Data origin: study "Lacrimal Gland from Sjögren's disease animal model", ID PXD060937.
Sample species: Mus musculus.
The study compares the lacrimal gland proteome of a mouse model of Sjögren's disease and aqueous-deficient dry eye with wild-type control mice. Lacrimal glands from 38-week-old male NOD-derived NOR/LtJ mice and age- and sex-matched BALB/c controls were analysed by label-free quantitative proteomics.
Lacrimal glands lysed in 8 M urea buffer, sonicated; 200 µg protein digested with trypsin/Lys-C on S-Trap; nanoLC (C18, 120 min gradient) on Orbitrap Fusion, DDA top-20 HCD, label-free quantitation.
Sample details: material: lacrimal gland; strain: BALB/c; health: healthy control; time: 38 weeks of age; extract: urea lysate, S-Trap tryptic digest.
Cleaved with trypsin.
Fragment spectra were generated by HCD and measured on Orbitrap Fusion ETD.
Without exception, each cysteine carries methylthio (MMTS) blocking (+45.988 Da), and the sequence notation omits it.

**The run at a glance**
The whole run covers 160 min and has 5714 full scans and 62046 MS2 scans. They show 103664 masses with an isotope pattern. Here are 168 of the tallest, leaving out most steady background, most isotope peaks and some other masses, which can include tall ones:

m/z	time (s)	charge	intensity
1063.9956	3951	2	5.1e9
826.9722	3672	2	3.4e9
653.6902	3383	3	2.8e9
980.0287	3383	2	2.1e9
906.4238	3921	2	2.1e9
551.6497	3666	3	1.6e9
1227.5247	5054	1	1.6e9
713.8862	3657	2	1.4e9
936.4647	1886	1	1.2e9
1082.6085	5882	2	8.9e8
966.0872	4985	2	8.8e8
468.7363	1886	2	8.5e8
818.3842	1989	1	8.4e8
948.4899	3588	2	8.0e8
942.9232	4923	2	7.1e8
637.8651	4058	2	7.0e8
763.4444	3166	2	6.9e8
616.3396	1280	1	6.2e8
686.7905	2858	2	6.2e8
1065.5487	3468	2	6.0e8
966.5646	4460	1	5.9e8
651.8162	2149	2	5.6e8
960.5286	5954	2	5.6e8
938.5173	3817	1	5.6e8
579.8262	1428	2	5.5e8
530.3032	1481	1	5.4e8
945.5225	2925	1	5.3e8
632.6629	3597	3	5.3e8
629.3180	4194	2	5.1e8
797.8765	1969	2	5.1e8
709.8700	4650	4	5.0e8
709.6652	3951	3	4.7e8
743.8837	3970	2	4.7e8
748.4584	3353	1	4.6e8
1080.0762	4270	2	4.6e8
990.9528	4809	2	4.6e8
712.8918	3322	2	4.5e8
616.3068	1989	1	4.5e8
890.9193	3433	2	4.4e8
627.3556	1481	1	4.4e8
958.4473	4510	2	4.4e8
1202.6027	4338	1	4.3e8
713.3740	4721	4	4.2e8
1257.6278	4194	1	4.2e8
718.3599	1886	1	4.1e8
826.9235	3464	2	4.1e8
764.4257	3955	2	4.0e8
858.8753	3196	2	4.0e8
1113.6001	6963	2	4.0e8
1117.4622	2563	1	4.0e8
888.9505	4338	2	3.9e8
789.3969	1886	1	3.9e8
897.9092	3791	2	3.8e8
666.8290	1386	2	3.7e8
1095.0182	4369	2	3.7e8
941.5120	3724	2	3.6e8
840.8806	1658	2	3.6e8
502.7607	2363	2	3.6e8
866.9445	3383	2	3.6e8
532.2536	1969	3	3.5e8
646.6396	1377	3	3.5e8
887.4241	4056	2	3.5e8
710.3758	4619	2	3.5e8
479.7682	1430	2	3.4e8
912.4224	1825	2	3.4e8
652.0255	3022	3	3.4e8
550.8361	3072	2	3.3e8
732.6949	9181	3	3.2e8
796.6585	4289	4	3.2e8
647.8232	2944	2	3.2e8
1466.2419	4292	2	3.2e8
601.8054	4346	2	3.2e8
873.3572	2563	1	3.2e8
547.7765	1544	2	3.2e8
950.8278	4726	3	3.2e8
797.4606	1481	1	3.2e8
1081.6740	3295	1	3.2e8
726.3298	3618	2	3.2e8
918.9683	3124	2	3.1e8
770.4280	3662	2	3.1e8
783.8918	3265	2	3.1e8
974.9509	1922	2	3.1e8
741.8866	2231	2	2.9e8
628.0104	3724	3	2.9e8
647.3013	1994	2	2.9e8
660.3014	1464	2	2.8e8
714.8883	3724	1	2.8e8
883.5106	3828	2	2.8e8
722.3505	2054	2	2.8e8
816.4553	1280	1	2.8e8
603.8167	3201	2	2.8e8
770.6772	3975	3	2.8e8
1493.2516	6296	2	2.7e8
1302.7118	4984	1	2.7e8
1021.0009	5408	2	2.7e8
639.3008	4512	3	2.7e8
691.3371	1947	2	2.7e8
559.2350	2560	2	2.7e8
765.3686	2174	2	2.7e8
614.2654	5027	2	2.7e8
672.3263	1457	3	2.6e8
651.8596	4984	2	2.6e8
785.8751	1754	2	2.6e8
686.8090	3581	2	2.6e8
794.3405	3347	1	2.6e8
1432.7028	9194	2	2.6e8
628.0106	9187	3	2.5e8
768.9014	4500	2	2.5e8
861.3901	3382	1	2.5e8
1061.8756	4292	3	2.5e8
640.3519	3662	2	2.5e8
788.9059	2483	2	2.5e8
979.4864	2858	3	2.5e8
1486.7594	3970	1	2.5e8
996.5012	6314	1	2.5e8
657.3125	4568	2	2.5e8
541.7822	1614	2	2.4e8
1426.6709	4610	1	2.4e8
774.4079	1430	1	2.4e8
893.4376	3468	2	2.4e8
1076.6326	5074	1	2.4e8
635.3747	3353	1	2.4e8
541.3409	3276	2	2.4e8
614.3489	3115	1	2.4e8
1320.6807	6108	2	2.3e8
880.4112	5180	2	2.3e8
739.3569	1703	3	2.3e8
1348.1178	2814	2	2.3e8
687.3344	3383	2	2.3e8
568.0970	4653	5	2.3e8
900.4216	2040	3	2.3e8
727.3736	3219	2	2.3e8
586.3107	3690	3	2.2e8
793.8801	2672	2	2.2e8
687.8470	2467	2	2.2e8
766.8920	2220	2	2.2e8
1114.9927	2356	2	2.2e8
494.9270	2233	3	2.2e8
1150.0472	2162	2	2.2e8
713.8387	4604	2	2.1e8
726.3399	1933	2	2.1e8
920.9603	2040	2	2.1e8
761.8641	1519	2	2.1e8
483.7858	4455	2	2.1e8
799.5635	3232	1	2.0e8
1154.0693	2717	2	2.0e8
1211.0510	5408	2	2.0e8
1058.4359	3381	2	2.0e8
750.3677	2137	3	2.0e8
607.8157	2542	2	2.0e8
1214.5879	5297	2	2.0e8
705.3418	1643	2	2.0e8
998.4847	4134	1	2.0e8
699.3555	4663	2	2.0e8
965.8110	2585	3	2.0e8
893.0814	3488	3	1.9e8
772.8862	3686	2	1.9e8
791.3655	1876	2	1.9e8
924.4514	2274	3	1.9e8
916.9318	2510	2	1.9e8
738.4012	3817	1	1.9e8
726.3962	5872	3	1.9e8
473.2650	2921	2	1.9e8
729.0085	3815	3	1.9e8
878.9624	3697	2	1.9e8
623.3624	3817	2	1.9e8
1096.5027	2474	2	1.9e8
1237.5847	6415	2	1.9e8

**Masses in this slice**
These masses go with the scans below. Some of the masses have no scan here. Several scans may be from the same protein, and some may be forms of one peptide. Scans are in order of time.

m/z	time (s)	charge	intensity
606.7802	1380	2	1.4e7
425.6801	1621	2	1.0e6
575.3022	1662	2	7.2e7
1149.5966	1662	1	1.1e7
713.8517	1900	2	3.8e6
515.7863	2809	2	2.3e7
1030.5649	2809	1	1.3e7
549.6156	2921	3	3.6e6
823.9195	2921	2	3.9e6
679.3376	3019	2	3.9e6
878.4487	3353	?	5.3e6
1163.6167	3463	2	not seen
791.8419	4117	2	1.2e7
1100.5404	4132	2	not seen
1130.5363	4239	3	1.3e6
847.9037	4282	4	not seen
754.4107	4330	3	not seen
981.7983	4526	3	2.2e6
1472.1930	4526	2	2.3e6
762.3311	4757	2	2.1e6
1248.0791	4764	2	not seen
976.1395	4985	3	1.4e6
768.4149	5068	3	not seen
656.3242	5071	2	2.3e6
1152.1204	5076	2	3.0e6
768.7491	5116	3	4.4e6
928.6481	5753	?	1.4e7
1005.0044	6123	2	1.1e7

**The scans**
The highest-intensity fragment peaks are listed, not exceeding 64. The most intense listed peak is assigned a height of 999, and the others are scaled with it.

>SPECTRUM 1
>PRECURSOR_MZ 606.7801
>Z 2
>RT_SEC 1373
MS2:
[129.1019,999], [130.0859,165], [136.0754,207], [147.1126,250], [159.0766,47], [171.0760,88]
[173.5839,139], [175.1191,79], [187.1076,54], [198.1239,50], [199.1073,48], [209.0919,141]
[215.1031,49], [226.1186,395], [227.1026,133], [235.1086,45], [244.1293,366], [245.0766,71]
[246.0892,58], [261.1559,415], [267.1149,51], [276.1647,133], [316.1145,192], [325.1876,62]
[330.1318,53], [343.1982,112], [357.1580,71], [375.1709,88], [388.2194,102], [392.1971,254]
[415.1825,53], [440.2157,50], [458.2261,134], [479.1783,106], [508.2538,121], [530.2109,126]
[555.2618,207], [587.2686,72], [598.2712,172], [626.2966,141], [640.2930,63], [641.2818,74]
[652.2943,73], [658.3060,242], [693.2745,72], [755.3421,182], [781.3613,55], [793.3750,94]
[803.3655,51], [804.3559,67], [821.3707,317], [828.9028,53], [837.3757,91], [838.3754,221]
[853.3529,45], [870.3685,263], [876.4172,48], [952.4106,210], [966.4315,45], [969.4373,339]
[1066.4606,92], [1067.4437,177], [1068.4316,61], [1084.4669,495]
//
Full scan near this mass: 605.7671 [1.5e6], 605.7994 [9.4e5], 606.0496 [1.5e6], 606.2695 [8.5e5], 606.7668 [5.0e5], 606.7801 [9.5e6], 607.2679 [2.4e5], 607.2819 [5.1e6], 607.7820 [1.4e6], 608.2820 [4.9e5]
Assigned peaks: [(147.11, "y1 +K"), (261.16, "y2 +N"), (392.20, "y3 +M"), (555.26, "y4 +Y"), (626.30, "y5 +A"), (755.34, "y6 +E"), (870.37, "y7 +D"), (969.44, "y8 +V"), (1084.47, "y9 +D"), (244.13, "b2 +KD"), (343.20, "b3 +V"), (458.23, "b4 +D"), (587.27, "b5 +E"), (658.31, "b6 +A"), (821.37, "b7 +Y"), (952.41, "b8 +M"), (1066.46, "b9 +N"), (129.10, "y1-H2O"), (130.09, "y1-NH3"), (375.17, "y3-NH3"), (1067.44, "y9-NH3"), (226.12, "b2-H2O"), (227.10, "b2-NH3"), (325.19, "b3-H2O"), (440.22, "b4-H2O"), (640.29, "b6-H2O"), (641.28, "b6-NH3"), (803.37, "b7-H2O"), (793.38, "a7"), (598.27, "p-NH3++"), (187.11, "int. DV-CO"), (215.10, "int. DV"), (235.11, "int. AY"), (245.08, "int. DE"), (246.09, "int. MN"), (316.11, "int. DEA"), (330.13, "int. DVD"), (415.18, "int. VDEA"), (479.18, "int. DEAY"), (136.08, "Imm-Y")]
Call: KDVDEAYMNK (prob. 0.99)
From: Keratin, type II cytoskeletal 8 (Krt8, P11679) (or a close relative)

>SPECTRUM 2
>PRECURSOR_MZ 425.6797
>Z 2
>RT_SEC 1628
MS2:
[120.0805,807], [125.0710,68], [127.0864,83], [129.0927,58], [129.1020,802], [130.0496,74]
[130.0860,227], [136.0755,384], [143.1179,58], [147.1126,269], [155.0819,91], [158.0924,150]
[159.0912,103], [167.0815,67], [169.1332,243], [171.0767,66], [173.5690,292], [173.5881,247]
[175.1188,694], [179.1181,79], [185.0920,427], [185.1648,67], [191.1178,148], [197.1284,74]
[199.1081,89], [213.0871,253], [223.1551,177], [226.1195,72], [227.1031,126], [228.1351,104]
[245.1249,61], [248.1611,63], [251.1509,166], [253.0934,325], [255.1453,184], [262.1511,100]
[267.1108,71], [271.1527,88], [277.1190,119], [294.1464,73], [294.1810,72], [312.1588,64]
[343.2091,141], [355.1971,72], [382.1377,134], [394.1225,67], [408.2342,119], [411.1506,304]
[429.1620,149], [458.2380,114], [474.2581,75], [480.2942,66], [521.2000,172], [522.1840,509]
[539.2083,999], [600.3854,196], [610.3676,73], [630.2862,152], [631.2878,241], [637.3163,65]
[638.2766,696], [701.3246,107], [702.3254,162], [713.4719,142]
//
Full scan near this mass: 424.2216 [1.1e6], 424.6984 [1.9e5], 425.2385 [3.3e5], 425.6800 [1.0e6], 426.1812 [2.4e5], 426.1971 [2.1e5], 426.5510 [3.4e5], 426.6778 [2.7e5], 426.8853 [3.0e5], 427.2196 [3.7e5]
Assigned peaks: [(175.12, "y1 +R"), (262.15, "y2 +S"), (411.15, "y3 +C"), (539.21, "y4 +Q"), (638.28, "y5 +V"), (213.09, "b2 +DP"), (312.16, "b3 +V"), (158.09, "y1-NH3"), (245.12, "y2-NH3"), (394.12, "y3-NH3"), (521.20, "y4-H2O"), (522.18, "y4-NH3"), (294.15, "b3-H2O"), (185.09, "a2")]
Call: DPVQCSR (prob. 0.99)
From: Parkinson disease protein 7 homolog (Park7, Q99LX0)

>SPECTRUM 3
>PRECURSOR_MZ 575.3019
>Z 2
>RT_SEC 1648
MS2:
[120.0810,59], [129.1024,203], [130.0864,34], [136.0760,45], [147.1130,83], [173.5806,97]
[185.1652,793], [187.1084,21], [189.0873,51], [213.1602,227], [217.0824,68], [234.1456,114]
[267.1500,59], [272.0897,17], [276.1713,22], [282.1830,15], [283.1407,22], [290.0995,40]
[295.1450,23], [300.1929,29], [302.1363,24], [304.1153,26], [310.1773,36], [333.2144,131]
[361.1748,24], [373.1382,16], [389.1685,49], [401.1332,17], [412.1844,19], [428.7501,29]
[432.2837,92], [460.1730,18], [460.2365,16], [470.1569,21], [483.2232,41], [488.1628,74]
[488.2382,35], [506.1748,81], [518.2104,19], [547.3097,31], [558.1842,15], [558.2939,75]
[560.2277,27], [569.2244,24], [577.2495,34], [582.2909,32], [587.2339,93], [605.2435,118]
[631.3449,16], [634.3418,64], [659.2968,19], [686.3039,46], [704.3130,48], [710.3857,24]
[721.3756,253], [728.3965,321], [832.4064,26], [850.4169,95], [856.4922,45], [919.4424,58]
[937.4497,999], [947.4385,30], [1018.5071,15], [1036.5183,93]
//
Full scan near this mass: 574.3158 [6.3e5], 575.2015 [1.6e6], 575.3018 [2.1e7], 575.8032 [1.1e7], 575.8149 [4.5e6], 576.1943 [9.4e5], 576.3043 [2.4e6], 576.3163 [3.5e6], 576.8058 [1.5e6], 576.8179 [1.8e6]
Assigned peaks: [(147.11, "y1 +K"), (234.15, "y2 +S"), (333.21, "y3 +V"), (432.28, "y4 +V"), (547.31, "y5 +D"), (634.34, "y6 +S"), (721.38, "y7 +S"), (850.42, "y8 +E"), (937.45, "y9 +S"), (1036.52, "y10 +V"), (213.16, "b2 +LV"), (300.19, "b3 +S"), (129.10, "y1-H2O"), (130.09, "y1-NH3"), (832.41, "y8-H2O"), (919.44, "y9-H2O"), (1018.51, "y10-H2O"), (282.18, "b3-H2O"), (185.17, "a2"), (187.11, "int. VS"), (189.09, "int. SE-CO"), (217.08, "int. SE"), (272.09, "int. SSD-H2O"), (290.10, "int. SSD"), (302.14, "int. SDV"), (304.12, "int. SES"), (389.17, "int. SSDV")]
Call: LVSESSDVVSK (prob. 0.99)
From: Keratin, type II cytoskeletal 8 (Krt8, P11679) (or a close relative)

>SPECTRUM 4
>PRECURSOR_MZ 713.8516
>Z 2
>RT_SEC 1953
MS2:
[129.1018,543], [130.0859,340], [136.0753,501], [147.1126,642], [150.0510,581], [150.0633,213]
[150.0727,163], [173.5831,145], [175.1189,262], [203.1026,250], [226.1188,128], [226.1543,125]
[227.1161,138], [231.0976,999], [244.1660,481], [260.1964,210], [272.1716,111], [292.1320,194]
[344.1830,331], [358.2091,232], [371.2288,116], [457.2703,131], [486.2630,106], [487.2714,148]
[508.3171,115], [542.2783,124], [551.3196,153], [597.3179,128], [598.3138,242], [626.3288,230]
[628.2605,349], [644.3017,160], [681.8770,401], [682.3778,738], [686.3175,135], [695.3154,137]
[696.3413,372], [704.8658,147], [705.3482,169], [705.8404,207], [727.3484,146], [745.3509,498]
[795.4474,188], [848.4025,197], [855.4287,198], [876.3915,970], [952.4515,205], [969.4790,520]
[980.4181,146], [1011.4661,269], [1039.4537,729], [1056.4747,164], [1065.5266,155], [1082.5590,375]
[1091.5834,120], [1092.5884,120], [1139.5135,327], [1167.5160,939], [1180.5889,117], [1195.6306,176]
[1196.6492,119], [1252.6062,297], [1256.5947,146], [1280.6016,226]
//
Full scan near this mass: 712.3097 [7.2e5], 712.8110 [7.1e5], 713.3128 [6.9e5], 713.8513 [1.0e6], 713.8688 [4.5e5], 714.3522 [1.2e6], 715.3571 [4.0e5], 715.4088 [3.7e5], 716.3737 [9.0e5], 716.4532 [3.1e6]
Assigned peaks: [(147.11, "y1 +K"), (260.20, "y2 +I"), (551.32, "y4 +YQ"), (644.30, "b6"), (745.35, "b7 +T"), (876.39, "b8 +M"), (1039.45, "b9 +Y"), (1167.52, "b10 +Q"), (1280.60, "b11 +I"), (129.10, "y1-H2O"), (130.09, "y1-NH3"), (371.23, "y3-NH3"), (227.12, "b2-NH3"), (1011.47, "a9"), (1139.51, "a10"), (1252.61, "a11"), (705.35, "p-NH3++"), (136.08, "Imm-Y")]
Call: SRAEAETMYQIK (prob. 0.99)
From: Keratin, type II cytoskeletal 8 (Krt8, P11679) (or a close relative)

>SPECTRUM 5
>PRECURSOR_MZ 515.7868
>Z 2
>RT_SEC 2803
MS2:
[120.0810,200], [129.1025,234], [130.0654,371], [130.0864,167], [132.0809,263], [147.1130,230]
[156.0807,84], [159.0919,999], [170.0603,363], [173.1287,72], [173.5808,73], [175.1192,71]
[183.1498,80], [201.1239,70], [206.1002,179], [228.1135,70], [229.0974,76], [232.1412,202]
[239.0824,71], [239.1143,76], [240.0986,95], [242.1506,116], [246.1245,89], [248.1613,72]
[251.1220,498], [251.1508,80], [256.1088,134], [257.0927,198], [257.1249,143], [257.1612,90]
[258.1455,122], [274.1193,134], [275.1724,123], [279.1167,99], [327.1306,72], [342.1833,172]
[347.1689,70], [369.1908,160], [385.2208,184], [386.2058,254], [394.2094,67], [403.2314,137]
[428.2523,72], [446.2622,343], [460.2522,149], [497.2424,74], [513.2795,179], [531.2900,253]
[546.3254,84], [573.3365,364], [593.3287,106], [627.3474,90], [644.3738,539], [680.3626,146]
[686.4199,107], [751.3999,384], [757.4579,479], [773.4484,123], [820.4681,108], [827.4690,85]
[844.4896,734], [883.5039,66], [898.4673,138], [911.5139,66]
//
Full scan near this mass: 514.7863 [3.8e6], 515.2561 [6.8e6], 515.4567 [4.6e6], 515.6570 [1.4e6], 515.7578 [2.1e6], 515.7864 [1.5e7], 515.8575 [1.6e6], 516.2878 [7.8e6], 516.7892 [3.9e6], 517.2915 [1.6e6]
Assigned peaks: [(147.11, "y1 +K"), (275.17, "y2 +Q"), (403.23, "y3 +Q"), (531.29, "y4 +Q"), (644.37, "y5 +L"), (757.46, "y6 +L"), (844.49, "y7 +S"), (274.12, "b2 +WS"), (129.10, "y1-H2O"), (130.09, "y1-NH3"), (257.16, "y2-H2O"), (258.15, "y2-NH3"), (385.22, "y3-H2O"), (386.21, "y3-NH3"), (513.28, "y4-H2O"), (627.35, "y5-NH3"), (827.47, "y7-NH3"), (256.11, "b2-H2O"), (369.19, "b3-H2O"), (246.12, "a2"), (173.13, "int. SL-CO"), (201.12, "int. SL"), (242.15, "int. LQ"), (257.12, "int. QQ"), (159.09, "Imm-W")]
Call: WSLLQQQK (prob. 0.99)
From: Keratin, type II cytoskeletal 8 (Krt8, P11679) (or a close relative)
Probably mixed in: MFASFPTTK, charge 2, m/z 515.26; its peaks: y2 248.16, b2 279.12, y4 446.26, y5 593.33, y6 680.36, y7 751.40, y8 898.47

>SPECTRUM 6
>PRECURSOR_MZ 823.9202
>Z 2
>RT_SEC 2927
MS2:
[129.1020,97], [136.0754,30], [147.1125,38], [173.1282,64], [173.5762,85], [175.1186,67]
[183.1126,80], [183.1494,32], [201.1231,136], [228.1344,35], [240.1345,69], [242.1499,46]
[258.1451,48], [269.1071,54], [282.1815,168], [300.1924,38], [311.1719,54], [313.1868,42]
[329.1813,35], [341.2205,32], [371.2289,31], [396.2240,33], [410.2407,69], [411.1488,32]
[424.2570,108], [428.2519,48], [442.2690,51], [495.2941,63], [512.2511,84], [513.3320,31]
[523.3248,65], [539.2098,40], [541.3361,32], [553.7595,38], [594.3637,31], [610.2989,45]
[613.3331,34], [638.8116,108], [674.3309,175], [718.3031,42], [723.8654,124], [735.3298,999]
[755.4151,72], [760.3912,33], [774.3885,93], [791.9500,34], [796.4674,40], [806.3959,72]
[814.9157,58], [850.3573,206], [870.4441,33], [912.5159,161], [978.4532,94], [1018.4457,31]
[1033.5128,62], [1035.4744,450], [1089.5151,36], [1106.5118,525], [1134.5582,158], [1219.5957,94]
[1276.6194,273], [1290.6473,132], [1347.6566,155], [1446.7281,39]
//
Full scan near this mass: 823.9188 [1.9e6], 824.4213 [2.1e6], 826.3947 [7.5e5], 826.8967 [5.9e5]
Compared with scan 2, this peptide measures about 796.48 Da heavier. Recurring here: scan 2's y1, y3 and y4.
Assigned peaks: [(175.12, "y1 +R"), (411.15, "y3 +CS"), (539.21, "y4 +Q"), (735.33, "y6 +PV"), (850.36, "y7 +D"), (978.45, "y8 +K"), (1035.47, "y9 +G"), (1106.51, "y10 +A"), (553.76, "y10++"), (1219.60, "y11 +L"), (610.30, "y11++"), (1276.62, "y12 +G"), (638.81, "y12++"), (1347.66, "y13 +A"), (674.33, "y13++"), (1446.73, "y14 +V"), (723.87, "y14++"), (774.39, "y15++ +T"), (201.12, "b2 +VT"), (300.19, "b3 +V"), (371.23, "b4 +A"), (428.25, "b5 +G"), (541.34, "b6 +L"), (912.52, "b10"), (718.30, "y6-NH3"), (1018.45, "y9-NH3"), (183.11, "b2-H2O"), (282.18, "b3-H2O"), (410.24, "b5-H2O"), (523.32, "b6-H2O"), (594.36, "b7-H2O"), (173.13, "a2"), (814.92, "p-H2O++"), (228.13, "int. VQ"), (242.15, "int. AGL"), (313.19, "int. AGLA"), (329.18, "int. TVAG"), (341.22, "int. VAGL")]
Call: VTVAGLAGKDPVQCSR (prob. 0.99)
From: Parkinson disease protein 7 homolog (Park7, Q99LX0)

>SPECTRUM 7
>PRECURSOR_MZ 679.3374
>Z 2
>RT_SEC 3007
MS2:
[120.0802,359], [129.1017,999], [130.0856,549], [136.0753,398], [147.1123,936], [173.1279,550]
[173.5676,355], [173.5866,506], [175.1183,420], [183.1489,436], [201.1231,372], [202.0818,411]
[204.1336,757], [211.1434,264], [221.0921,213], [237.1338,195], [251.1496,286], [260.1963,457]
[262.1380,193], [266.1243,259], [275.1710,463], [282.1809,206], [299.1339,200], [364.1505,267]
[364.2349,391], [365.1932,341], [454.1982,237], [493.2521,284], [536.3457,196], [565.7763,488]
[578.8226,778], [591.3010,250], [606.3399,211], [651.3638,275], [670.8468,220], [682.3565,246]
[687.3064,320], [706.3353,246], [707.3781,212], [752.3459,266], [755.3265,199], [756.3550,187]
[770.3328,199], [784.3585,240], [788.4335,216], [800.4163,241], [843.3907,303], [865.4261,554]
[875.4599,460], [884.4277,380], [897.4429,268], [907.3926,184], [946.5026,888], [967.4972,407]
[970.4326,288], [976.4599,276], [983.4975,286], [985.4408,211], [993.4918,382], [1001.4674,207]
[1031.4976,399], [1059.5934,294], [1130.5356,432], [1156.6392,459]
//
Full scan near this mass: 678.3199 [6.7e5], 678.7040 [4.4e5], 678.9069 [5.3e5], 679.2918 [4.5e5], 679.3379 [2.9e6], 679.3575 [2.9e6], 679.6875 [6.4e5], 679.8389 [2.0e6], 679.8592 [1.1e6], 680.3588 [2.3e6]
Assigned peaks: [(147.11, "y1 +K"), (204.13, "y2 +G"), (275.17, "y3 +A"), (752.35, "y7"), (865.43, "y8 +L"), (993.49, "y9 +Q"), (1130.54, "y10 +H"), (565.78, "y10++"), (365.19, "b4"), (493.25, "b5 +Q"), (606.34, "b6 +L"), (755.33, "b7 +C"), (970.43, "b9 +QS"), (129.10, "y1-H2O"), (130.09, "y1-NH3"), (976.46, "y9-NH3")]
Call: GAVHQLCQSLAGK (prob. 0.99)
From: Dihydropteridine reductase (Qdpr, Q8BVI4)

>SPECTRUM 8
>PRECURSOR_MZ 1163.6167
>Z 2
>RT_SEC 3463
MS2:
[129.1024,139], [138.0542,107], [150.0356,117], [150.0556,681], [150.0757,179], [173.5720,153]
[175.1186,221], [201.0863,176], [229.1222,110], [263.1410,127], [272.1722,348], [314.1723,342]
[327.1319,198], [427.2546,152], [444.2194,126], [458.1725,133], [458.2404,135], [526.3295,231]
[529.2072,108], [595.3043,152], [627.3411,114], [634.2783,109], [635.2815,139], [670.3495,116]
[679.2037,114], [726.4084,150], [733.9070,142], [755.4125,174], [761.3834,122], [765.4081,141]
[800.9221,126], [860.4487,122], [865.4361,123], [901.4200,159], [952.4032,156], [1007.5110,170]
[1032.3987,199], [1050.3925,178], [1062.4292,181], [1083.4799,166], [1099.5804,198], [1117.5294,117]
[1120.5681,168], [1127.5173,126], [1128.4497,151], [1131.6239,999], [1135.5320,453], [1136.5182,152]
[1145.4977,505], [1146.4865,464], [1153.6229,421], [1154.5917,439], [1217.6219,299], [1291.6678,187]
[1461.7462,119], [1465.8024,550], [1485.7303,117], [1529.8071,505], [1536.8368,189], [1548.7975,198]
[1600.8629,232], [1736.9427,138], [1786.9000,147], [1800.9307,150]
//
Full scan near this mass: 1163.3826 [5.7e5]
Assigned peaks: [(175.12, "y1 +R"), (761.38, "y6"), (860.45, "y7 +V"), (1120.57, "y9 +IM(ox)"), (1217.62, "y10 +P"), (1529.81, "y13 +PSK"), (765.41, "y13++"), (1600.86, "y14 +A"), (800.92, "y14++"), (865.44, "y15++ +E"), (1800.93, "y16 +A"), (201.09, "b2 +AE"), (314.17, "b3 +L"), (427.25, "b4 +L"), (526.33, "b5 +V"), (726.41, "b7 +AE"), (733.91, "b14++"), (1153.62, "y10-CH4SO"), (1465.80, "y13-CH4SO"), (1536.84, "y14-CH4SO"), (1131.62, "p-CH4SO++")]
Call: AELLVAEAPSKPIM(ox)VTVEEQR (prob. 0.99)
From: Basement membrane-specific heparan sulfate proteoglycan core protein (Hspg2, Q05793)

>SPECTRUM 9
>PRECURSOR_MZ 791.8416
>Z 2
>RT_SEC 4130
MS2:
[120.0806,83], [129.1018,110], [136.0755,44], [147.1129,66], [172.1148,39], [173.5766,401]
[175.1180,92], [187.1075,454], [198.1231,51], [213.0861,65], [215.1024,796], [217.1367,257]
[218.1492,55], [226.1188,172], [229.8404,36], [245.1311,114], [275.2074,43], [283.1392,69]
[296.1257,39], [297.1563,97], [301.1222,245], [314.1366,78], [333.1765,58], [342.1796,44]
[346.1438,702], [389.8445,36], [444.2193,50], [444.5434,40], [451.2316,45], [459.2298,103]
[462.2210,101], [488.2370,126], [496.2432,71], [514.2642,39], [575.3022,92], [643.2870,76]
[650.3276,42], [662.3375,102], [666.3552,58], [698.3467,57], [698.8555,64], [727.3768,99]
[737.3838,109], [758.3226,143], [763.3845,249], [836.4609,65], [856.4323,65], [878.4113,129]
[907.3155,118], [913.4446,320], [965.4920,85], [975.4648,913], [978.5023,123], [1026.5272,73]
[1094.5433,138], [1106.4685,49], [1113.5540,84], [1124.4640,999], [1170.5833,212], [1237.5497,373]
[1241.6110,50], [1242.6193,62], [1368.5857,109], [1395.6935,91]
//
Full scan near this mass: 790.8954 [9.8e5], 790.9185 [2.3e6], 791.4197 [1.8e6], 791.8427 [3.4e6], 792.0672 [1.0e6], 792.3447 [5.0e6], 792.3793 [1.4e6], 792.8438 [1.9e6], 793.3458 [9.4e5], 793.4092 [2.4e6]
Assigned peaks: [(147.11, "y1 +K"), (218.15, "y2 +A"), (333.18, "y3 +D"), (462.22, "y4 +E"), (575.30, "y5 +L"), (662.34, "y6 +S"), (763.38, "y7 +T"), (878.41, "y8 +D"), (975.46, "y9 +P"), (488.24, "y9++"), (1124.46, "y10 +C"), (1237.55, "y11 +I"), (1368.59, "y12 +M"), (215.10, "b2 +DV"), (346.14, "b3 +M"), (459.23, "b4 +I"), (129.10, "y1-H2O"), (187.11, "a2"), (213.09, "int. PD"), (217.14, "int. MI-CO"), (245.13, "int. MI"), (296.13, "int. PDT-H2O"), (314.14, "int. PDT")]
Call: DVMICPDTSLEDAK (prob. 0.99)
From: Parkinson disease protein 7 homolog (Park7, Q99LX0)

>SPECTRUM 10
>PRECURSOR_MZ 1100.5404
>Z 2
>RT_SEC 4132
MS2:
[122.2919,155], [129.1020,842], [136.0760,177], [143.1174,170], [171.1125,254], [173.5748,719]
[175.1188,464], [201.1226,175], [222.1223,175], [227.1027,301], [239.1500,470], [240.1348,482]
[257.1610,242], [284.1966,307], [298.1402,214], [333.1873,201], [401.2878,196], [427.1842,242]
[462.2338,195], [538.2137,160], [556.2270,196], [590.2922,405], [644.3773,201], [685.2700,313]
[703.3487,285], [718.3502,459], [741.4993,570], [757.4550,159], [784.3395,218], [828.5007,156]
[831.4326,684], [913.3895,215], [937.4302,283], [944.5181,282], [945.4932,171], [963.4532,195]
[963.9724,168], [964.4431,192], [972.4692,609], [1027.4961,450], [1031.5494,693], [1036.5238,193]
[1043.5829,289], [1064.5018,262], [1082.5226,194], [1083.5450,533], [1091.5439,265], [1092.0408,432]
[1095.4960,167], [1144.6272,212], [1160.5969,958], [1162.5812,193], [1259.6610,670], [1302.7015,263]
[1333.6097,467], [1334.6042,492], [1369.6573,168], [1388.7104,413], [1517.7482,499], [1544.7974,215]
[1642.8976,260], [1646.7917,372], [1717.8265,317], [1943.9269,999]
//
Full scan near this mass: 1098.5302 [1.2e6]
Assigned peaks: [(175.12, "y1 +R"), (333.19, "y3 +AS"), (462.23, "y4 +E"), (590.29, "y5 +Q"), (718.35, "y6 +Q"), (831.43, "y7 +L"), (944.52, "y8 +I"), (1031.55, "y9 +S"), (1160.60, "y10 +E"), (1259.66, "y11 +V"), (1388.71, "y12 +E"), (1517.75, "y13 +E"), (1646.79, "y14 +E"), (1717.83, "y15 +A"), (1943.93, "y17 +PE"), (972.47, "y17++"), (257.16, "b2 +KQ"), (1369.66, "b12"), (963.45, "y17-H2O++"), (1027.50, "y18-H2O++"), (239.15, "b2-H2O"), (240.13, "b2-NH3"), (1091.54, "p-H2O++"), (1092.04, "p-NH3++"), (201.12, "int. SI"), (227.10, "int. PE"), (298.14, "int. PEA"), (427.18, "int. PEAE"), (556.23, "int. PEAEE"), (685.27, "int. PEAEEE")]
Call: KQPEAEEEVESILQQEASR (prob. 0.99)
From: Unconventional myosin-Va (Myo5c, E9Q1F5)

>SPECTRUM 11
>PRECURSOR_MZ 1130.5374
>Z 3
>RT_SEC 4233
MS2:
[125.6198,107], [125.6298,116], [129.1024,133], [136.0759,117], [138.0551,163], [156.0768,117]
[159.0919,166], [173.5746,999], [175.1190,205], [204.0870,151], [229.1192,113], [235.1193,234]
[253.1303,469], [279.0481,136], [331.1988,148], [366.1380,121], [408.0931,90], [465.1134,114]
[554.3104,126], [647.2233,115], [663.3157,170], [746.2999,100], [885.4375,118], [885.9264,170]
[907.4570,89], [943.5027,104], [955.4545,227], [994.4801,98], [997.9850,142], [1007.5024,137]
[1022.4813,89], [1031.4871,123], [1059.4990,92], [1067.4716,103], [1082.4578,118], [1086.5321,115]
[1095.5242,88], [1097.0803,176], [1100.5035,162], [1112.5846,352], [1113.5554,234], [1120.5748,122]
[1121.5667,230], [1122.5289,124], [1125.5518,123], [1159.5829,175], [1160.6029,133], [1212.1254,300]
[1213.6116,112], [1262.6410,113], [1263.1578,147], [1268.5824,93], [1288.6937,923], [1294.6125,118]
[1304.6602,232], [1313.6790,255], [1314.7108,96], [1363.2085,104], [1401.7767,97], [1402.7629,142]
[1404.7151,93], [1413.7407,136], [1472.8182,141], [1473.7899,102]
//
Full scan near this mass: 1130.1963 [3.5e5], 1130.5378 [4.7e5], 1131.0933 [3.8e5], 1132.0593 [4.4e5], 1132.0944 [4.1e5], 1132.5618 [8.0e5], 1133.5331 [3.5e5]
Assigned peaks: [(175.12, "y1 +R"), (554.31, "y4 +HEL"), (1007.50, "y8"), (1120.57, "y9 +L"), (1288.69, "y11 +PA"), (1401.78, "y12 +L"), (1472.82, "y13 +A"), (1212.13, "y23++"), (1262.64, "y24++ +T"), (279.05, "b2 +CE"), (408.09, "b3 +E"), (465.11, "b4 +G"), (1304.66, "y25-NH3++"), (1404.72, "y27-NH3++"), (647.22, "b6-H2O"), (746.30, "b7-H2O"), (136.08, "Imm-Y")]
Call: CEEGVTVTTPSMSGAGSYLALPALTNTHHELR via the M+1 peak (prob. 0.90)
From: Basement membrane-specific heparan sulfate proteoglycan core protein (Hspg2, Q05793)

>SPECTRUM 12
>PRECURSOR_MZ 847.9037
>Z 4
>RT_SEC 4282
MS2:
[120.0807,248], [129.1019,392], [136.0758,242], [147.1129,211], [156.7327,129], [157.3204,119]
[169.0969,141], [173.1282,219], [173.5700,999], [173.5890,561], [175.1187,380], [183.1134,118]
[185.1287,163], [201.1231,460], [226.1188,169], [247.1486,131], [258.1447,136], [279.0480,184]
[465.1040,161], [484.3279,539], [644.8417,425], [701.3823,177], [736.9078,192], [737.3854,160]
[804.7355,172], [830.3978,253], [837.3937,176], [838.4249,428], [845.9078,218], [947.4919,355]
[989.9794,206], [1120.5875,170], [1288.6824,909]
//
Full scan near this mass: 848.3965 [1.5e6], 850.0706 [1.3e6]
Assigned peaks: [(175.12, "y1 +R"), (1120.59, "y9"), (1288.68, "y11 +PA"), (644.84, "y11++"), (701.38, "y12++ +L"), (736.91, "y13++ +A"), (279.05, "b2 +CE"), (465.10, "b4 +EG"), (258.14, "int. GVT"), (136.08, "Imm-Y")]
Call: CEEGVTVTTPSMSGAGSYLALPALTNTHHELR (prob. 0.60)
From: Basement membrane-specific heparan sulfate proteoglycan core protein (Hspg2, Q05793), if the peptide is right

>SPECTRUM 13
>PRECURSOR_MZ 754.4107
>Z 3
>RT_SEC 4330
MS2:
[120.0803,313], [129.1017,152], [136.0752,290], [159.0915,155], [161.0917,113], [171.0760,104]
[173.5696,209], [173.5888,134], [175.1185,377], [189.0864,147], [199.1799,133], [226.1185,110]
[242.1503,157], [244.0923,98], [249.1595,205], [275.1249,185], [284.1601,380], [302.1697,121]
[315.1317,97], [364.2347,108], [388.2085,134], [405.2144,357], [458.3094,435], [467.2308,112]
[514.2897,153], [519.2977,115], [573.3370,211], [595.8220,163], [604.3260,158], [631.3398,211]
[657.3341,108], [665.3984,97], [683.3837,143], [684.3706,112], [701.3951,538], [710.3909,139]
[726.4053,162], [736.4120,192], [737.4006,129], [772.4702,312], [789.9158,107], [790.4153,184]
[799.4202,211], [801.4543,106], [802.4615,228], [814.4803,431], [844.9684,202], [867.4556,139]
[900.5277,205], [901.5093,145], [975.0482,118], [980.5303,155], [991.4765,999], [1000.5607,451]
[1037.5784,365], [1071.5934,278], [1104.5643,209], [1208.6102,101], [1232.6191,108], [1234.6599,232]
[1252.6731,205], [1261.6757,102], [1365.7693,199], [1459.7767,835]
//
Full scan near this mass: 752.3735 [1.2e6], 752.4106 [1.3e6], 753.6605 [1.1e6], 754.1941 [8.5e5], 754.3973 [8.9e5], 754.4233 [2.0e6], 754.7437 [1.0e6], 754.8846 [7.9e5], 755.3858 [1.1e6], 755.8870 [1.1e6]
Assigned peaks: [(175.12, "y1 +R"), (458.31, "y4 +LGL"), (573.34, "y5 +D"), (701.40, "y6 +Q"), (814.48, "y7 +L"), (1000.56, "y8 +W"), (1071.59, "y9 +A"), (1234.66, "y10 +Y"), (1459.78, "y12 +PQ"), (867.46, "y14++ +HH"), (980.53, "y16++ +LI"), (189.09, "b2 +ST"), (302.17, "b3 +L"), (665.40, "b6 +LIH"), (802.46, "b7 +H"), (514.29, "b9++ +PQ"), (595.82, "b10++ +Y"), (1261.68, "b11 +A"), (631.34, "b11++"), (683.38, "y6-H2O"), (684.37, "y6-NH3"), (789.92, "y13-H2O++"), (790.42, "y13-NH3++"), (171.08, "b2-H2O"), (284.16, "b3-H2O"), (161.09, "a2"), (226.12, "int. PQ"), (242.15, "int. LQ"), (244.09, "int. QD"), (275.12, "int. HH"), (364.23, "int. LIH"), (388.21, "int. IHH"), (136.08, "Imm-Y"), (159.09, "Imm-W")]
Call: STLLIHHPQYAWLQDLGLR (prob. 0.99)
From: Alpha-aminoadipic semialdehyde dehydrogenase (Aldh7a1, Q9DBF1)

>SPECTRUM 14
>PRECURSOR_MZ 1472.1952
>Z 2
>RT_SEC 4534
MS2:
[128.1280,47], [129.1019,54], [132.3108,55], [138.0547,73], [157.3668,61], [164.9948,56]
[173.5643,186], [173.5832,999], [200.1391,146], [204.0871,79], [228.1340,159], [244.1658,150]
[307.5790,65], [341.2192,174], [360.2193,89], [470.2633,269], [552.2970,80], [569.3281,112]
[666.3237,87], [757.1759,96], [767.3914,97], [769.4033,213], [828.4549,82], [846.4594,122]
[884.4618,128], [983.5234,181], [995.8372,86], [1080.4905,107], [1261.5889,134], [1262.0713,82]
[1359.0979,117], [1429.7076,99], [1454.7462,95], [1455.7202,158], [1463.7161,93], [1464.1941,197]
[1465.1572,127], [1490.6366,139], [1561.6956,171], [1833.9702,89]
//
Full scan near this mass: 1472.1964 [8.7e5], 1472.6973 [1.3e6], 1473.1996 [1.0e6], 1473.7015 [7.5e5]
Assigned peaks: [(360.22, "y3 +NVK"), (846.46, "y8"), (983.52, "y9 +H"), (228.13, "b2 +NL"), (341.22, "b3 +L"), (470.26, "b4 +E"), (569.33, "b5 +V"), (884.46, "b8 +SEV"), (1454.75, "b13"), (129.10, "y1-H2O"), (828.45, "y8-H2O"), (552.30, "b5-NH3"), (767.39, "b7-H2O"), (200.14, "a2")]
Call: NLLEVSEVEQELACQNDHSSALQNVK (prob. 0.90)
From: Vacuolar protein sorting-associated protein 45 (Vps45, P97390)

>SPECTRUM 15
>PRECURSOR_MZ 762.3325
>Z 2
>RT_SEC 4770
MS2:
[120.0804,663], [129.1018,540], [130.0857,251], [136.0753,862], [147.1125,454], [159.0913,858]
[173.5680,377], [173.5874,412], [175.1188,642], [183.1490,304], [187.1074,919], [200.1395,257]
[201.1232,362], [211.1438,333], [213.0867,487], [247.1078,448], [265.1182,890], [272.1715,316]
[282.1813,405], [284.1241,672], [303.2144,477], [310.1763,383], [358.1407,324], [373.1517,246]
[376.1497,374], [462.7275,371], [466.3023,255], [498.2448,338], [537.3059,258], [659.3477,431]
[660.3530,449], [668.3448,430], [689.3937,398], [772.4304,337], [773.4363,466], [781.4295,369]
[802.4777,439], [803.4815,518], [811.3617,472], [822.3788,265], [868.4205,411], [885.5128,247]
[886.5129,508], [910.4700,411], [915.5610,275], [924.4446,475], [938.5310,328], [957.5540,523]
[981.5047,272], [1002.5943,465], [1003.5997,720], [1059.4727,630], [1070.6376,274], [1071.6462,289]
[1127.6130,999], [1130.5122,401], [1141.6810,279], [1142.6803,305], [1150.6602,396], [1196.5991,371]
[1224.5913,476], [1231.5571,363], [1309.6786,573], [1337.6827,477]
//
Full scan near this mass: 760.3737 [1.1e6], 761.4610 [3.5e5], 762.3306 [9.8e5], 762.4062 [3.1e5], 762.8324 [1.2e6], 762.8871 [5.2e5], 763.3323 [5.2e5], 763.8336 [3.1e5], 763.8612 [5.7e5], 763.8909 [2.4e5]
Assigned peaks: [(147.11, "y1 +K"), (310.18, "y2 +Y"), (537.31, "y4 +NI"), (668.34, "y5 +M"), (781.43, "y6 +L"), (910.47, "y7 +E"), (1059.47, "y8 +C"), (1130.51, "y9 +A"), (1231.56, "y10 +T"), (129.10, "y1-H2O"), (130.09, "y1-NH3"), (376.15, "b3-H2O"), (265.12, "a2"), (136.08, "Imm-Y")]
Call: EYTACELMNIYK (prob. 0.99)
From: Phenylalanine--tRNA ligase beta subunit (Farsb, Q9WUA2)

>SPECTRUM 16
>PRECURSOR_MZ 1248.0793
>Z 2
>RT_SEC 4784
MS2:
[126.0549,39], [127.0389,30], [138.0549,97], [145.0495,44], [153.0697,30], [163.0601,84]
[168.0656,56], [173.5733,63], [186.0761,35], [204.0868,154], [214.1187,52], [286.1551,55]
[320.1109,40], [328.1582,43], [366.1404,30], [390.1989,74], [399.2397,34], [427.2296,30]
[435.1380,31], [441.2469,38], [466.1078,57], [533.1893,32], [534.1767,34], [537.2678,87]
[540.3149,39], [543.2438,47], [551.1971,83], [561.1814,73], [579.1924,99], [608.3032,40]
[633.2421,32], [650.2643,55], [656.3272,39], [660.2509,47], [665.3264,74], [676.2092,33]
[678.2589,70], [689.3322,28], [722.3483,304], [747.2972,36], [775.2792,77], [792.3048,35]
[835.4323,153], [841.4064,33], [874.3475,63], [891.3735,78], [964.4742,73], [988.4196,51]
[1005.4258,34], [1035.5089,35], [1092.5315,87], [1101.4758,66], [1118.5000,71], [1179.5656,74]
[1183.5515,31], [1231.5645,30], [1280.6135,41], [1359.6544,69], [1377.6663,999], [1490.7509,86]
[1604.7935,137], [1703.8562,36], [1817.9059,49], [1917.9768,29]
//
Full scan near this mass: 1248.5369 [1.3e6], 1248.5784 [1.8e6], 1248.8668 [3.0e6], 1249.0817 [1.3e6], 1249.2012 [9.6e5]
Assigned peaks: [(390.20, "y4"), (537.27, "y5 +F"), (608.30, "y6 +A"), (665.33, "y7 +G"), (722.35, "y8 +G"), (835.43, "y9 +I"), (964.47, "y10 +E"), (1035.51, "y11 +A"), (1092.53, "y12 +G"), (1179.57, "y13 +S"), (1280.61, "y14 +T"), (1377.67, "y15 +P"), (689.33, "y15++"), (1490.75, "y16 +I"), (1604.79, "y17 +N"), (1703.86, "y18 +V"), (1817.91, "y19 +N"), (466.11, "b5"), (579.19, "b6 +I"), (678.26, "b7 +V"), (792.30, "b8 +N"), (891.37, "b9 +V"), (1118.50, "b11 +NI"), (1359.65, "y15-H2O"), (561.18, "b6-H2O"), (660.25, "b7-H2O"), (775.28, "b8-NH3"), (874.35, "b9-NH3"), (1101.48, "b11-NH3"), (551.20, "a6"), (650.26, "a7"), (214.12, "int. VN"), (320.11, "int. CGI"), (427.23, "int. VNVN"), (435.14, "int. DCGI"), (441.25, "int. NVNI"), (543.24, "int. PTSGAE")]
Call: GSDCGIVNVNIPTSGAEIGGAFGGEK (prob. 0.99)
From: Alpha-aminoadipic semialdehyde dehydrogenase (Aldh7a1, Q9DBF1)

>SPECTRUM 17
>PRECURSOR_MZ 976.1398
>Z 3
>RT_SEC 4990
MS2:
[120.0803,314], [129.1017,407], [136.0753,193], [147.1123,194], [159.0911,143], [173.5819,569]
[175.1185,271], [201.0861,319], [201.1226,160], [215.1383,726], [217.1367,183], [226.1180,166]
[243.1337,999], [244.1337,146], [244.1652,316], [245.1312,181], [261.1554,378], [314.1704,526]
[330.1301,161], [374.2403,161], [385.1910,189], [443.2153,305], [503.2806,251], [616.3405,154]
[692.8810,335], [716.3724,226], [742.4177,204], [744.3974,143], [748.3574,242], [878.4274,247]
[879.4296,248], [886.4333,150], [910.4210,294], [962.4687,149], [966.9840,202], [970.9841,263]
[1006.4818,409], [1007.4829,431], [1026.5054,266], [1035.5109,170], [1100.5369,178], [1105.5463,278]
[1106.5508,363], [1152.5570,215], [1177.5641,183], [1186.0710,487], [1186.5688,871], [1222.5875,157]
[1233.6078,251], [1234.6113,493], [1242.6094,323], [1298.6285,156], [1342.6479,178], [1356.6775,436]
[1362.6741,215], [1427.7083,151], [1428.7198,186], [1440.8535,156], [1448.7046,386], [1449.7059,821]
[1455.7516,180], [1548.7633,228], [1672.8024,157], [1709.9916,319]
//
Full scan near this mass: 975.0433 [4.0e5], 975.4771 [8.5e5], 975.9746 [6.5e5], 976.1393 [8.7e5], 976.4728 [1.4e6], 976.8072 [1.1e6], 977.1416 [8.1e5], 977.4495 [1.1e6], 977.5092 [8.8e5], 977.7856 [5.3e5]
Assigned peaks: [(147.11, "y1 +K"), (261.16, "y2 +N"), (374.24, "y3 +I"), (503.28, "y4 +E"), (910.42, "y7 +YED"), (1152.56, "y9 +NK"), (1427.71, "y11 +FK"), (970.98, "y16++"), (1100.54, "y18++ +MQ"), (1186.07, "y20++ +GN"), (1242.61, "y21++ +L"), (1342.65, "y23++ +AE"), (243.13, "b2 +LE"), (314.17, "b3 +A"), (443.22, "b4 +E"), (129.10, "y1-H2O"), (244.13, "y2-NH3"), (962.47, "y16-NH3++"), (1026.51, "y17-NH3++"), (1177.56, "y20-NH3++"), (1233.61, "y21-H2O++"), (1298.63, "y22-NH3++"), (879.43, "b16-NH3++"), (215.14, "a2"), (201.09, "int. EA"), (330.13, "int. EAE"), (120.08, "Imm-F"), (136.08, "Imm-Y"), (1186.57, "y20++ isotope"), (1428.72, "y11 isotope")]
Call: LEAELGNMQGLVEDFKNKYEDEINK (prob. 0.99)
From: Keratin, type II cytoskeletal 8 (Krt8, P11679) (or a close relative)
Probably mixed in: MLSAVSQQVQCIQEALR, charge 2, m/z 975.48; its peaks: y1 175.12, b2 245.13, y5 616.34, y7 878.43, y8 1006.48, y9 1105.55, y12 1448.70

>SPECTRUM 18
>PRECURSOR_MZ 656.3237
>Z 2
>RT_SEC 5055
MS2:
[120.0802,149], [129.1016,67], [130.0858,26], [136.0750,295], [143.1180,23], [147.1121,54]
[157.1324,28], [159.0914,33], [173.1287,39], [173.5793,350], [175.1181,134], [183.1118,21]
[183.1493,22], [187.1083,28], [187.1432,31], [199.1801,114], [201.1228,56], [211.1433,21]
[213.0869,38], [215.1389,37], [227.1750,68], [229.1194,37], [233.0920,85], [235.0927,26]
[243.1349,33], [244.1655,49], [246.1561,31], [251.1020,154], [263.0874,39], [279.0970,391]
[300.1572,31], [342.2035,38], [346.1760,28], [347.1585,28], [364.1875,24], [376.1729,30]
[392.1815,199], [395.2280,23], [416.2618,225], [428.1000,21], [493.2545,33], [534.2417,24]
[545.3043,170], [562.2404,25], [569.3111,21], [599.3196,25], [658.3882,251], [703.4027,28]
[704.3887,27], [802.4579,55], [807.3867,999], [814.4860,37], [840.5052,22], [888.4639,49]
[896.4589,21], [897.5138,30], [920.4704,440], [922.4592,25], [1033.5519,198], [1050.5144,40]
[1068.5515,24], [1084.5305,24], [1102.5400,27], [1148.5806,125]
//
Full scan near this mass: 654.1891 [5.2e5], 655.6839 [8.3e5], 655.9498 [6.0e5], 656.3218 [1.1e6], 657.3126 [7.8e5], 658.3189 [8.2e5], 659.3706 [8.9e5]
Assigned peaks: [(175.12, "y1 +R"), (246.16, "y2 +A"), (416.26, "y4 +GL"), (545.30, "y5 +E"), (658.39, "y6 +L"), (807.39, "y7 +C"), (920.47, "y8 +L"), (1033.55, "y9 +L"), (1148.58, "y10 +D"), (279.10, "b2 +YD"), (392.18, "b3 +L"), (251.10, "a2"), (364.19, "a3"), (199.18, "int. LL-CO"), (201.12, "int. DL-CO"), (215.14, "int. LE-CO"), (227.18, "int. LL"), (229.12, "int. DL"), (235.09, "int. LC-CO"), (243.13, "int. LE"), (263.09, "int. LC"), (300.16, "int. LEG"), (342.20, "int. DLL"), (376.17, "int. LLC"), (136.08, "Imm-Y")]
Call: YDLLCLEGLAR (prob. 0.99)
From: Phenylalanine--tRNA ligase beta subunit (Farsb, Q9WUA2)

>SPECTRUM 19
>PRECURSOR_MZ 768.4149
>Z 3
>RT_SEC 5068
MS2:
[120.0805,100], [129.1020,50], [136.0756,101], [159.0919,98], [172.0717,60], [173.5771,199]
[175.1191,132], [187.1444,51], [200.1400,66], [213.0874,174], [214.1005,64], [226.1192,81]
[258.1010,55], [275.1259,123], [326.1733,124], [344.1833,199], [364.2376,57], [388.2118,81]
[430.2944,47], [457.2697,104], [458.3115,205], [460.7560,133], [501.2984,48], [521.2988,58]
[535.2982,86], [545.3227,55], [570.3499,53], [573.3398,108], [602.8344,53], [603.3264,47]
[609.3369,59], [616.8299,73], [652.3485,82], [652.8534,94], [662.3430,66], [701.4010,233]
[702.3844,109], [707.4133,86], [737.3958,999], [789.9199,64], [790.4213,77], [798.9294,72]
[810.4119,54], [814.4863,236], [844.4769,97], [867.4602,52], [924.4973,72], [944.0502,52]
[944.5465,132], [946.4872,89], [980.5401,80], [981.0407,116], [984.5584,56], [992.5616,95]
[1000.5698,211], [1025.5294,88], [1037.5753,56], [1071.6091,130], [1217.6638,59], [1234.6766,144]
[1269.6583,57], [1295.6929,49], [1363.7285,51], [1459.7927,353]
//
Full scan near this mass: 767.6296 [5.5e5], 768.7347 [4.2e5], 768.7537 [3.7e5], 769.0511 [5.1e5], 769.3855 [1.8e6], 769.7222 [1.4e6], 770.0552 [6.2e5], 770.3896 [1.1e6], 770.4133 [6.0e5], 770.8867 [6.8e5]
Against scan 13, the neutral mass is about 42.01 Da heavier. Recurring here: scan 13's y6, y7, y8, y9, y10, y12, y14++ and y16++. Moved by the same mass, divided by the ion's charge: scan 13's b3 to 344.18, b6 to 707.41, b7 to 844.48, b9++ to 535.30, b10++ to 616.83.
Assigned peaks: [(175.12, "y1 +R"), (458.31, "y4 +LGL"), (573.34, "y5 +D"), (701.40, "y6 +Q"), (814.49, "y7 +L"), (1000.57, "y8 +W"), (1071.61, "y9 +A"), (1234.68, "y10 +Y"), (1459.79, "y12 +PQ"), (798.93, "y13++ +H"), (867.46, "y14++ +H"), (980.54, "y16++ +LI"), (344.18, "b3 +(ac)-STL"), (457.27, "b4 +L"), (570.35, "b5 +I"), (707.41, "b6 +H"), (844.48, "b7 +H"), (535.30, "b9++ +PQ"), (616.83, "b10++ +Y"), (652.35, "b11++ +A"), (1217.66, "y10-NH3"), (789.92, "y13-H2O++"), (790.42, "y13-NH3++"), (213.09, "b2-H2O"), (326.17, "b3-H2O"), (226.12, "int. PQ"), (275.13, "int. HH"), (364.24, "int. LIH"), (388.21, "int. IHH"), (501.30, "int. LIHH"), (136.08, "Imm-Y"), (159.09, "Imm-W"), (652.85, "b11++ isotope"), (981.04, "y16++ isotope")]
Call: (ac)-STLLIHHPQYAWLQDLGLR (prob. 0.99)
From: Alpha-aminoadipic semialdehyde dehydrogenase (Aldh7a1, Q9DBF1)

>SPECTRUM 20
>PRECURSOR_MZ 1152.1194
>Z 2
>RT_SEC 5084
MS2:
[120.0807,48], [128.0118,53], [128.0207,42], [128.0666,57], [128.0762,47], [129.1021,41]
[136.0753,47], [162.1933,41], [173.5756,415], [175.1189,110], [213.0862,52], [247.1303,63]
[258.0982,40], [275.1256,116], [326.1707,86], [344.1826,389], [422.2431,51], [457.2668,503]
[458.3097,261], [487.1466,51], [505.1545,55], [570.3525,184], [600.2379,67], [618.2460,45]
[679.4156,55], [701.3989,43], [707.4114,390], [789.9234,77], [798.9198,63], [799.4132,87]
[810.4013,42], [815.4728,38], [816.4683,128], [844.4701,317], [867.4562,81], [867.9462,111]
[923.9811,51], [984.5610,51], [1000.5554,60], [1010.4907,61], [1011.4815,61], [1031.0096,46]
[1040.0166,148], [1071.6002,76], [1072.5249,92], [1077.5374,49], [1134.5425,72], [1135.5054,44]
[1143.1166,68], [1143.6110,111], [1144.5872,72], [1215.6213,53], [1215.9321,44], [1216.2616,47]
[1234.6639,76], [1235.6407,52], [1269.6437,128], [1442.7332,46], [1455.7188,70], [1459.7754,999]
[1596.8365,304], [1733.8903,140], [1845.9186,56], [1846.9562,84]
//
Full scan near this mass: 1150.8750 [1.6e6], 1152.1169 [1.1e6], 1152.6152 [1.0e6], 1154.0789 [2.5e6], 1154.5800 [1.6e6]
Same neutral mass as scan 19, in a different charge state and at about the same time. Shared peaks include that scan's y4, y6, y8, y9, y10, y12, y13++ and y14++.
Assigned peaks: [(175.12, "y1 +R"), (458.31, "y4 +LGL"), (701.40, "y6 +QD"), (1000.56, "y8 +WL"), (1071.60, "y9 +A"), (1234.66, "y10 +Y"), (1459.78, "y12 +PQ"), (1596.84, "y13 +H"), (798.92, "y13++"), (1733.89, "y14 +H"), (867.46, "y14++"), (1846.96, "y15 +I"), (923.98, "y15++"), (344.18, "b3 +(ac)-STL"), (457.27, "b4 +L"), (570.35, "b5 +I"), (707.41, "b6 +H"), (844.47, "b7 +H"), (1845.92, "b15"), (1442.73, "y12-NH3"), (789.92, "y13-H2O++"), (213.09, "b2-H2O"), (326.17, "b3-H2O"), (1215.62, "b10-NH3"), (679.42, "a6"), (1143.12, "p-H2O++"), (1143.61, "p-NH3++"), (247.13, "int. HH-CO"), (275.13, "int. HH"), (136.08, "Imm-Y")]
Call: (ac)-STLLIHHPQYAWLQDLGLR (prob. 0.99)
From: Alpha-aminoadipic semialdehyde dehydrogenase (Aldh7a1, Q9DBF1)

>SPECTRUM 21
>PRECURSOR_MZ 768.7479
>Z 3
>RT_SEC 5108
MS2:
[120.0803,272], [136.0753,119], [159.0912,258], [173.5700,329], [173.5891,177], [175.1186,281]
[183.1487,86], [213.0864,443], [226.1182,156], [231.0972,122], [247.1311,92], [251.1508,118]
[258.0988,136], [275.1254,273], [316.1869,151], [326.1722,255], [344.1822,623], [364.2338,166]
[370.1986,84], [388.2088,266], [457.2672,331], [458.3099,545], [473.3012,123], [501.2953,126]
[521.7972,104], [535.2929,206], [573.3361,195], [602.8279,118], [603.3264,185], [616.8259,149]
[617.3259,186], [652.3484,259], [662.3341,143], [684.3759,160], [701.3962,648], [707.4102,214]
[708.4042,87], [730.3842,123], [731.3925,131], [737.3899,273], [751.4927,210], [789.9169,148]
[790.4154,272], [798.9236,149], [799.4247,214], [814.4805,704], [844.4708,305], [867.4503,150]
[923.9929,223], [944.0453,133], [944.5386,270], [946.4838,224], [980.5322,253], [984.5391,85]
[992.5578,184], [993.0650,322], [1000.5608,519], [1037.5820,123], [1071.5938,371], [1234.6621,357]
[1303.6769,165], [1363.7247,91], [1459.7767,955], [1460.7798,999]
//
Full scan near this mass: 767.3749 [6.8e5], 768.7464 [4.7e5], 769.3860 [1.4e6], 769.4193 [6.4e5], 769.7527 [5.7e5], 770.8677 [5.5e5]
Against scan 13, the neutral mass is about 43.01 Da heavier. The peaks in common include that scan's y6, y7, y8, y9, y10, y12, y14++ and y16++. Shifted by that mass, divided by the ion's charge: that scan's b6 to 708.40, b10++ to 617.33.
Assigned peaks: [(175.12, "y1 +R"), (458.31, "y4 +LGL"), (573.34, "y5 +D"), (701.40, "y6 +Q"), (814.48, "y7 +L"), (1000.56, "y8 +W"), (1071.59, "y9 +A"), (1234.66, "y10 +Y"), (1459.78, "y12 +PQ"), (730.38, "y12++"), (798.92, "y13++ +H"), (867.45, "y14++ +H"), (923.99, "y15++ +I"), (980.53, "y16++ +L"), (708.40, "b6"), (617.33, "b10++"), (684.38, "y6-NH3"), (789.92, "y13-H2O++"), (790.42, "y13-NH3++"), (226.12, "int. PQ"), (247.13, "int. HH-CO"), (251.15, "int. IH"), (275.13, "int. HH"), (364.23, "int. LIH"), (388.21, "int. IHH"), (501.30, "int. LIHH"), (136.08, "Imm-Y"), (159.09, "Imm-W"), (799.42, "y13++ isotope"), (1460.78, "y12 isotope")]
Call: (carb)-STLLIHHPQYAWLQDLGLR (prob. 0.60)
From: Alpha-aminoadipic semialdehyde dehydrogenase (Aldh7a1, Q9DBF1), if the peptide is right

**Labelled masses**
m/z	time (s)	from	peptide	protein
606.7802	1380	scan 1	KDVDEAYMNK	Krt8 (or a close relative)
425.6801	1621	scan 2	DPVQCSR	Park7
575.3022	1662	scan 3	LVSESSDVVSK	Krt8 (or a close relative)
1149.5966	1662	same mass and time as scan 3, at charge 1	LVSESSDVVSK	Krt8 (or a close relative)
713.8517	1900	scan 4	SRAEAETMYQIK	Krt8 (or a close relative)
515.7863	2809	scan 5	WSLLQQQK	Krt8 (or a close relative)
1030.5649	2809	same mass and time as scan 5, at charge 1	WSLLQQQK	Krt8 (or a close relative)
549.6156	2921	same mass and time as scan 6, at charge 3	VTVAGLAGKDPVQCSR	Park7
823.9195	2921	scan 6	VTVAGLAGKDPVQCSR	Park7
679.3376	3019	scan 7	GAVHQLCQSLAGK	Qdpr
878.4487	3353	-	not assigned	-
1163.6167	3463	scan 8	AELLVAEAPSKPIM(ox)VTVEEQR	Hspg2
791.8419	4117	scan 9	DVMICPDTSLEDAK	Park7
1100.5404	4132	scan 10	KQPEAEEEVESILQQEASR	Myo5c
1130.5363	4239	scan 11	CEEGVTVTTPSMSGAGSYLALPALTNTHHELR via the M+1 peak	Hspg2
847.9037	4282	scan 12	CEEGVTVTTPSMSGAGSYLALPALTNTHHELR (uncertain)	Hspg2, if the peptide is right
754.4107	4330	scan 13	STLLIHHPQYAWLQDLGLR	Aldh7a1
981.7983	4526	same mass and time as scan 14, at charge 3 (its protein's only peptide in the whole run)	NLLEVSEVEQELACQNDHSSALQNVK	Vps45 (rests on one peptide)
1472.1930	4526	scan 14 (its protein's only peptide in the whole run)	NLLEVSEVEQELACQNDHSSALQNVK	Vps45 (rests on one peptide)
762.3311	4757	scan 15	EYTACELMNIYK	Farsb
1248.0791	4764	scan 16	GSDCGIVNVNIPTSGAEIGGAFGGEK	Aldh7a1
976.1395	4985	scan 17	LEAELGNMQGLVEDFKNKYEDEINK	Krt8 (or a close relative)
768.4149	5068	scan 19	(ac)-STLLIHHPQYAWLQDLGLR	Aldh7a1
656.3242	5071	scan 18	YDLLCLEGLAR	Farsb
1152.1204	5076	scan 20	(ac)-STLLIHHPQYAWLQDLGLR	Aldh7a1
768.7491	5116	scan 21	(carb)-STLLIHHPQYAWLQDLGLR (uncertain)	Aldh7a1, if the peptide is right
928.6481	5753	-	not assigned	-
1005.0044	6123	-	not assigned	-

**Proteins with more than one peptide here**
- Scans 1, 3, 4, 5 and 17: 5 peptides of Keratin, type II cytoskeletal 8 (Krt8, P11679). These scans cover residues 129-136, 167-191, 204-213, 280-291 and 480-490 of its 490 residues.
- Scans 2, 6 and 9: 3 peptides of Parkinson disease protein 7 homolog (Park7, Q99LX0). These scans cover residues 33-62 of its 189 residues.
- Scans 8 and 11: 2 peptides of Basement membrane-specific heparan sulfate proteoglycan core protein (Hspg2, Q05793). These scans cover residues 1758-1778 and 3238-3269 of its 3707 residues. Scan 12 may belong here too.
- Scans 13, 16, 19 and 20: 2 peptides of Alpha-aminoadipic semialdehyde dehydrogenase (Aldh7a1, Q9DBF1). These scans cover residues 30-48 and 475-500 of its 539 residues. Scan 21 may belong here too.
- Scans 15 and 18: 2 peptides of Phenylalanine--tRNA ligase beta subunit (Farsb, Q9WUA2). These scans cover residues 72-82 and 191-202 of its 589 residues.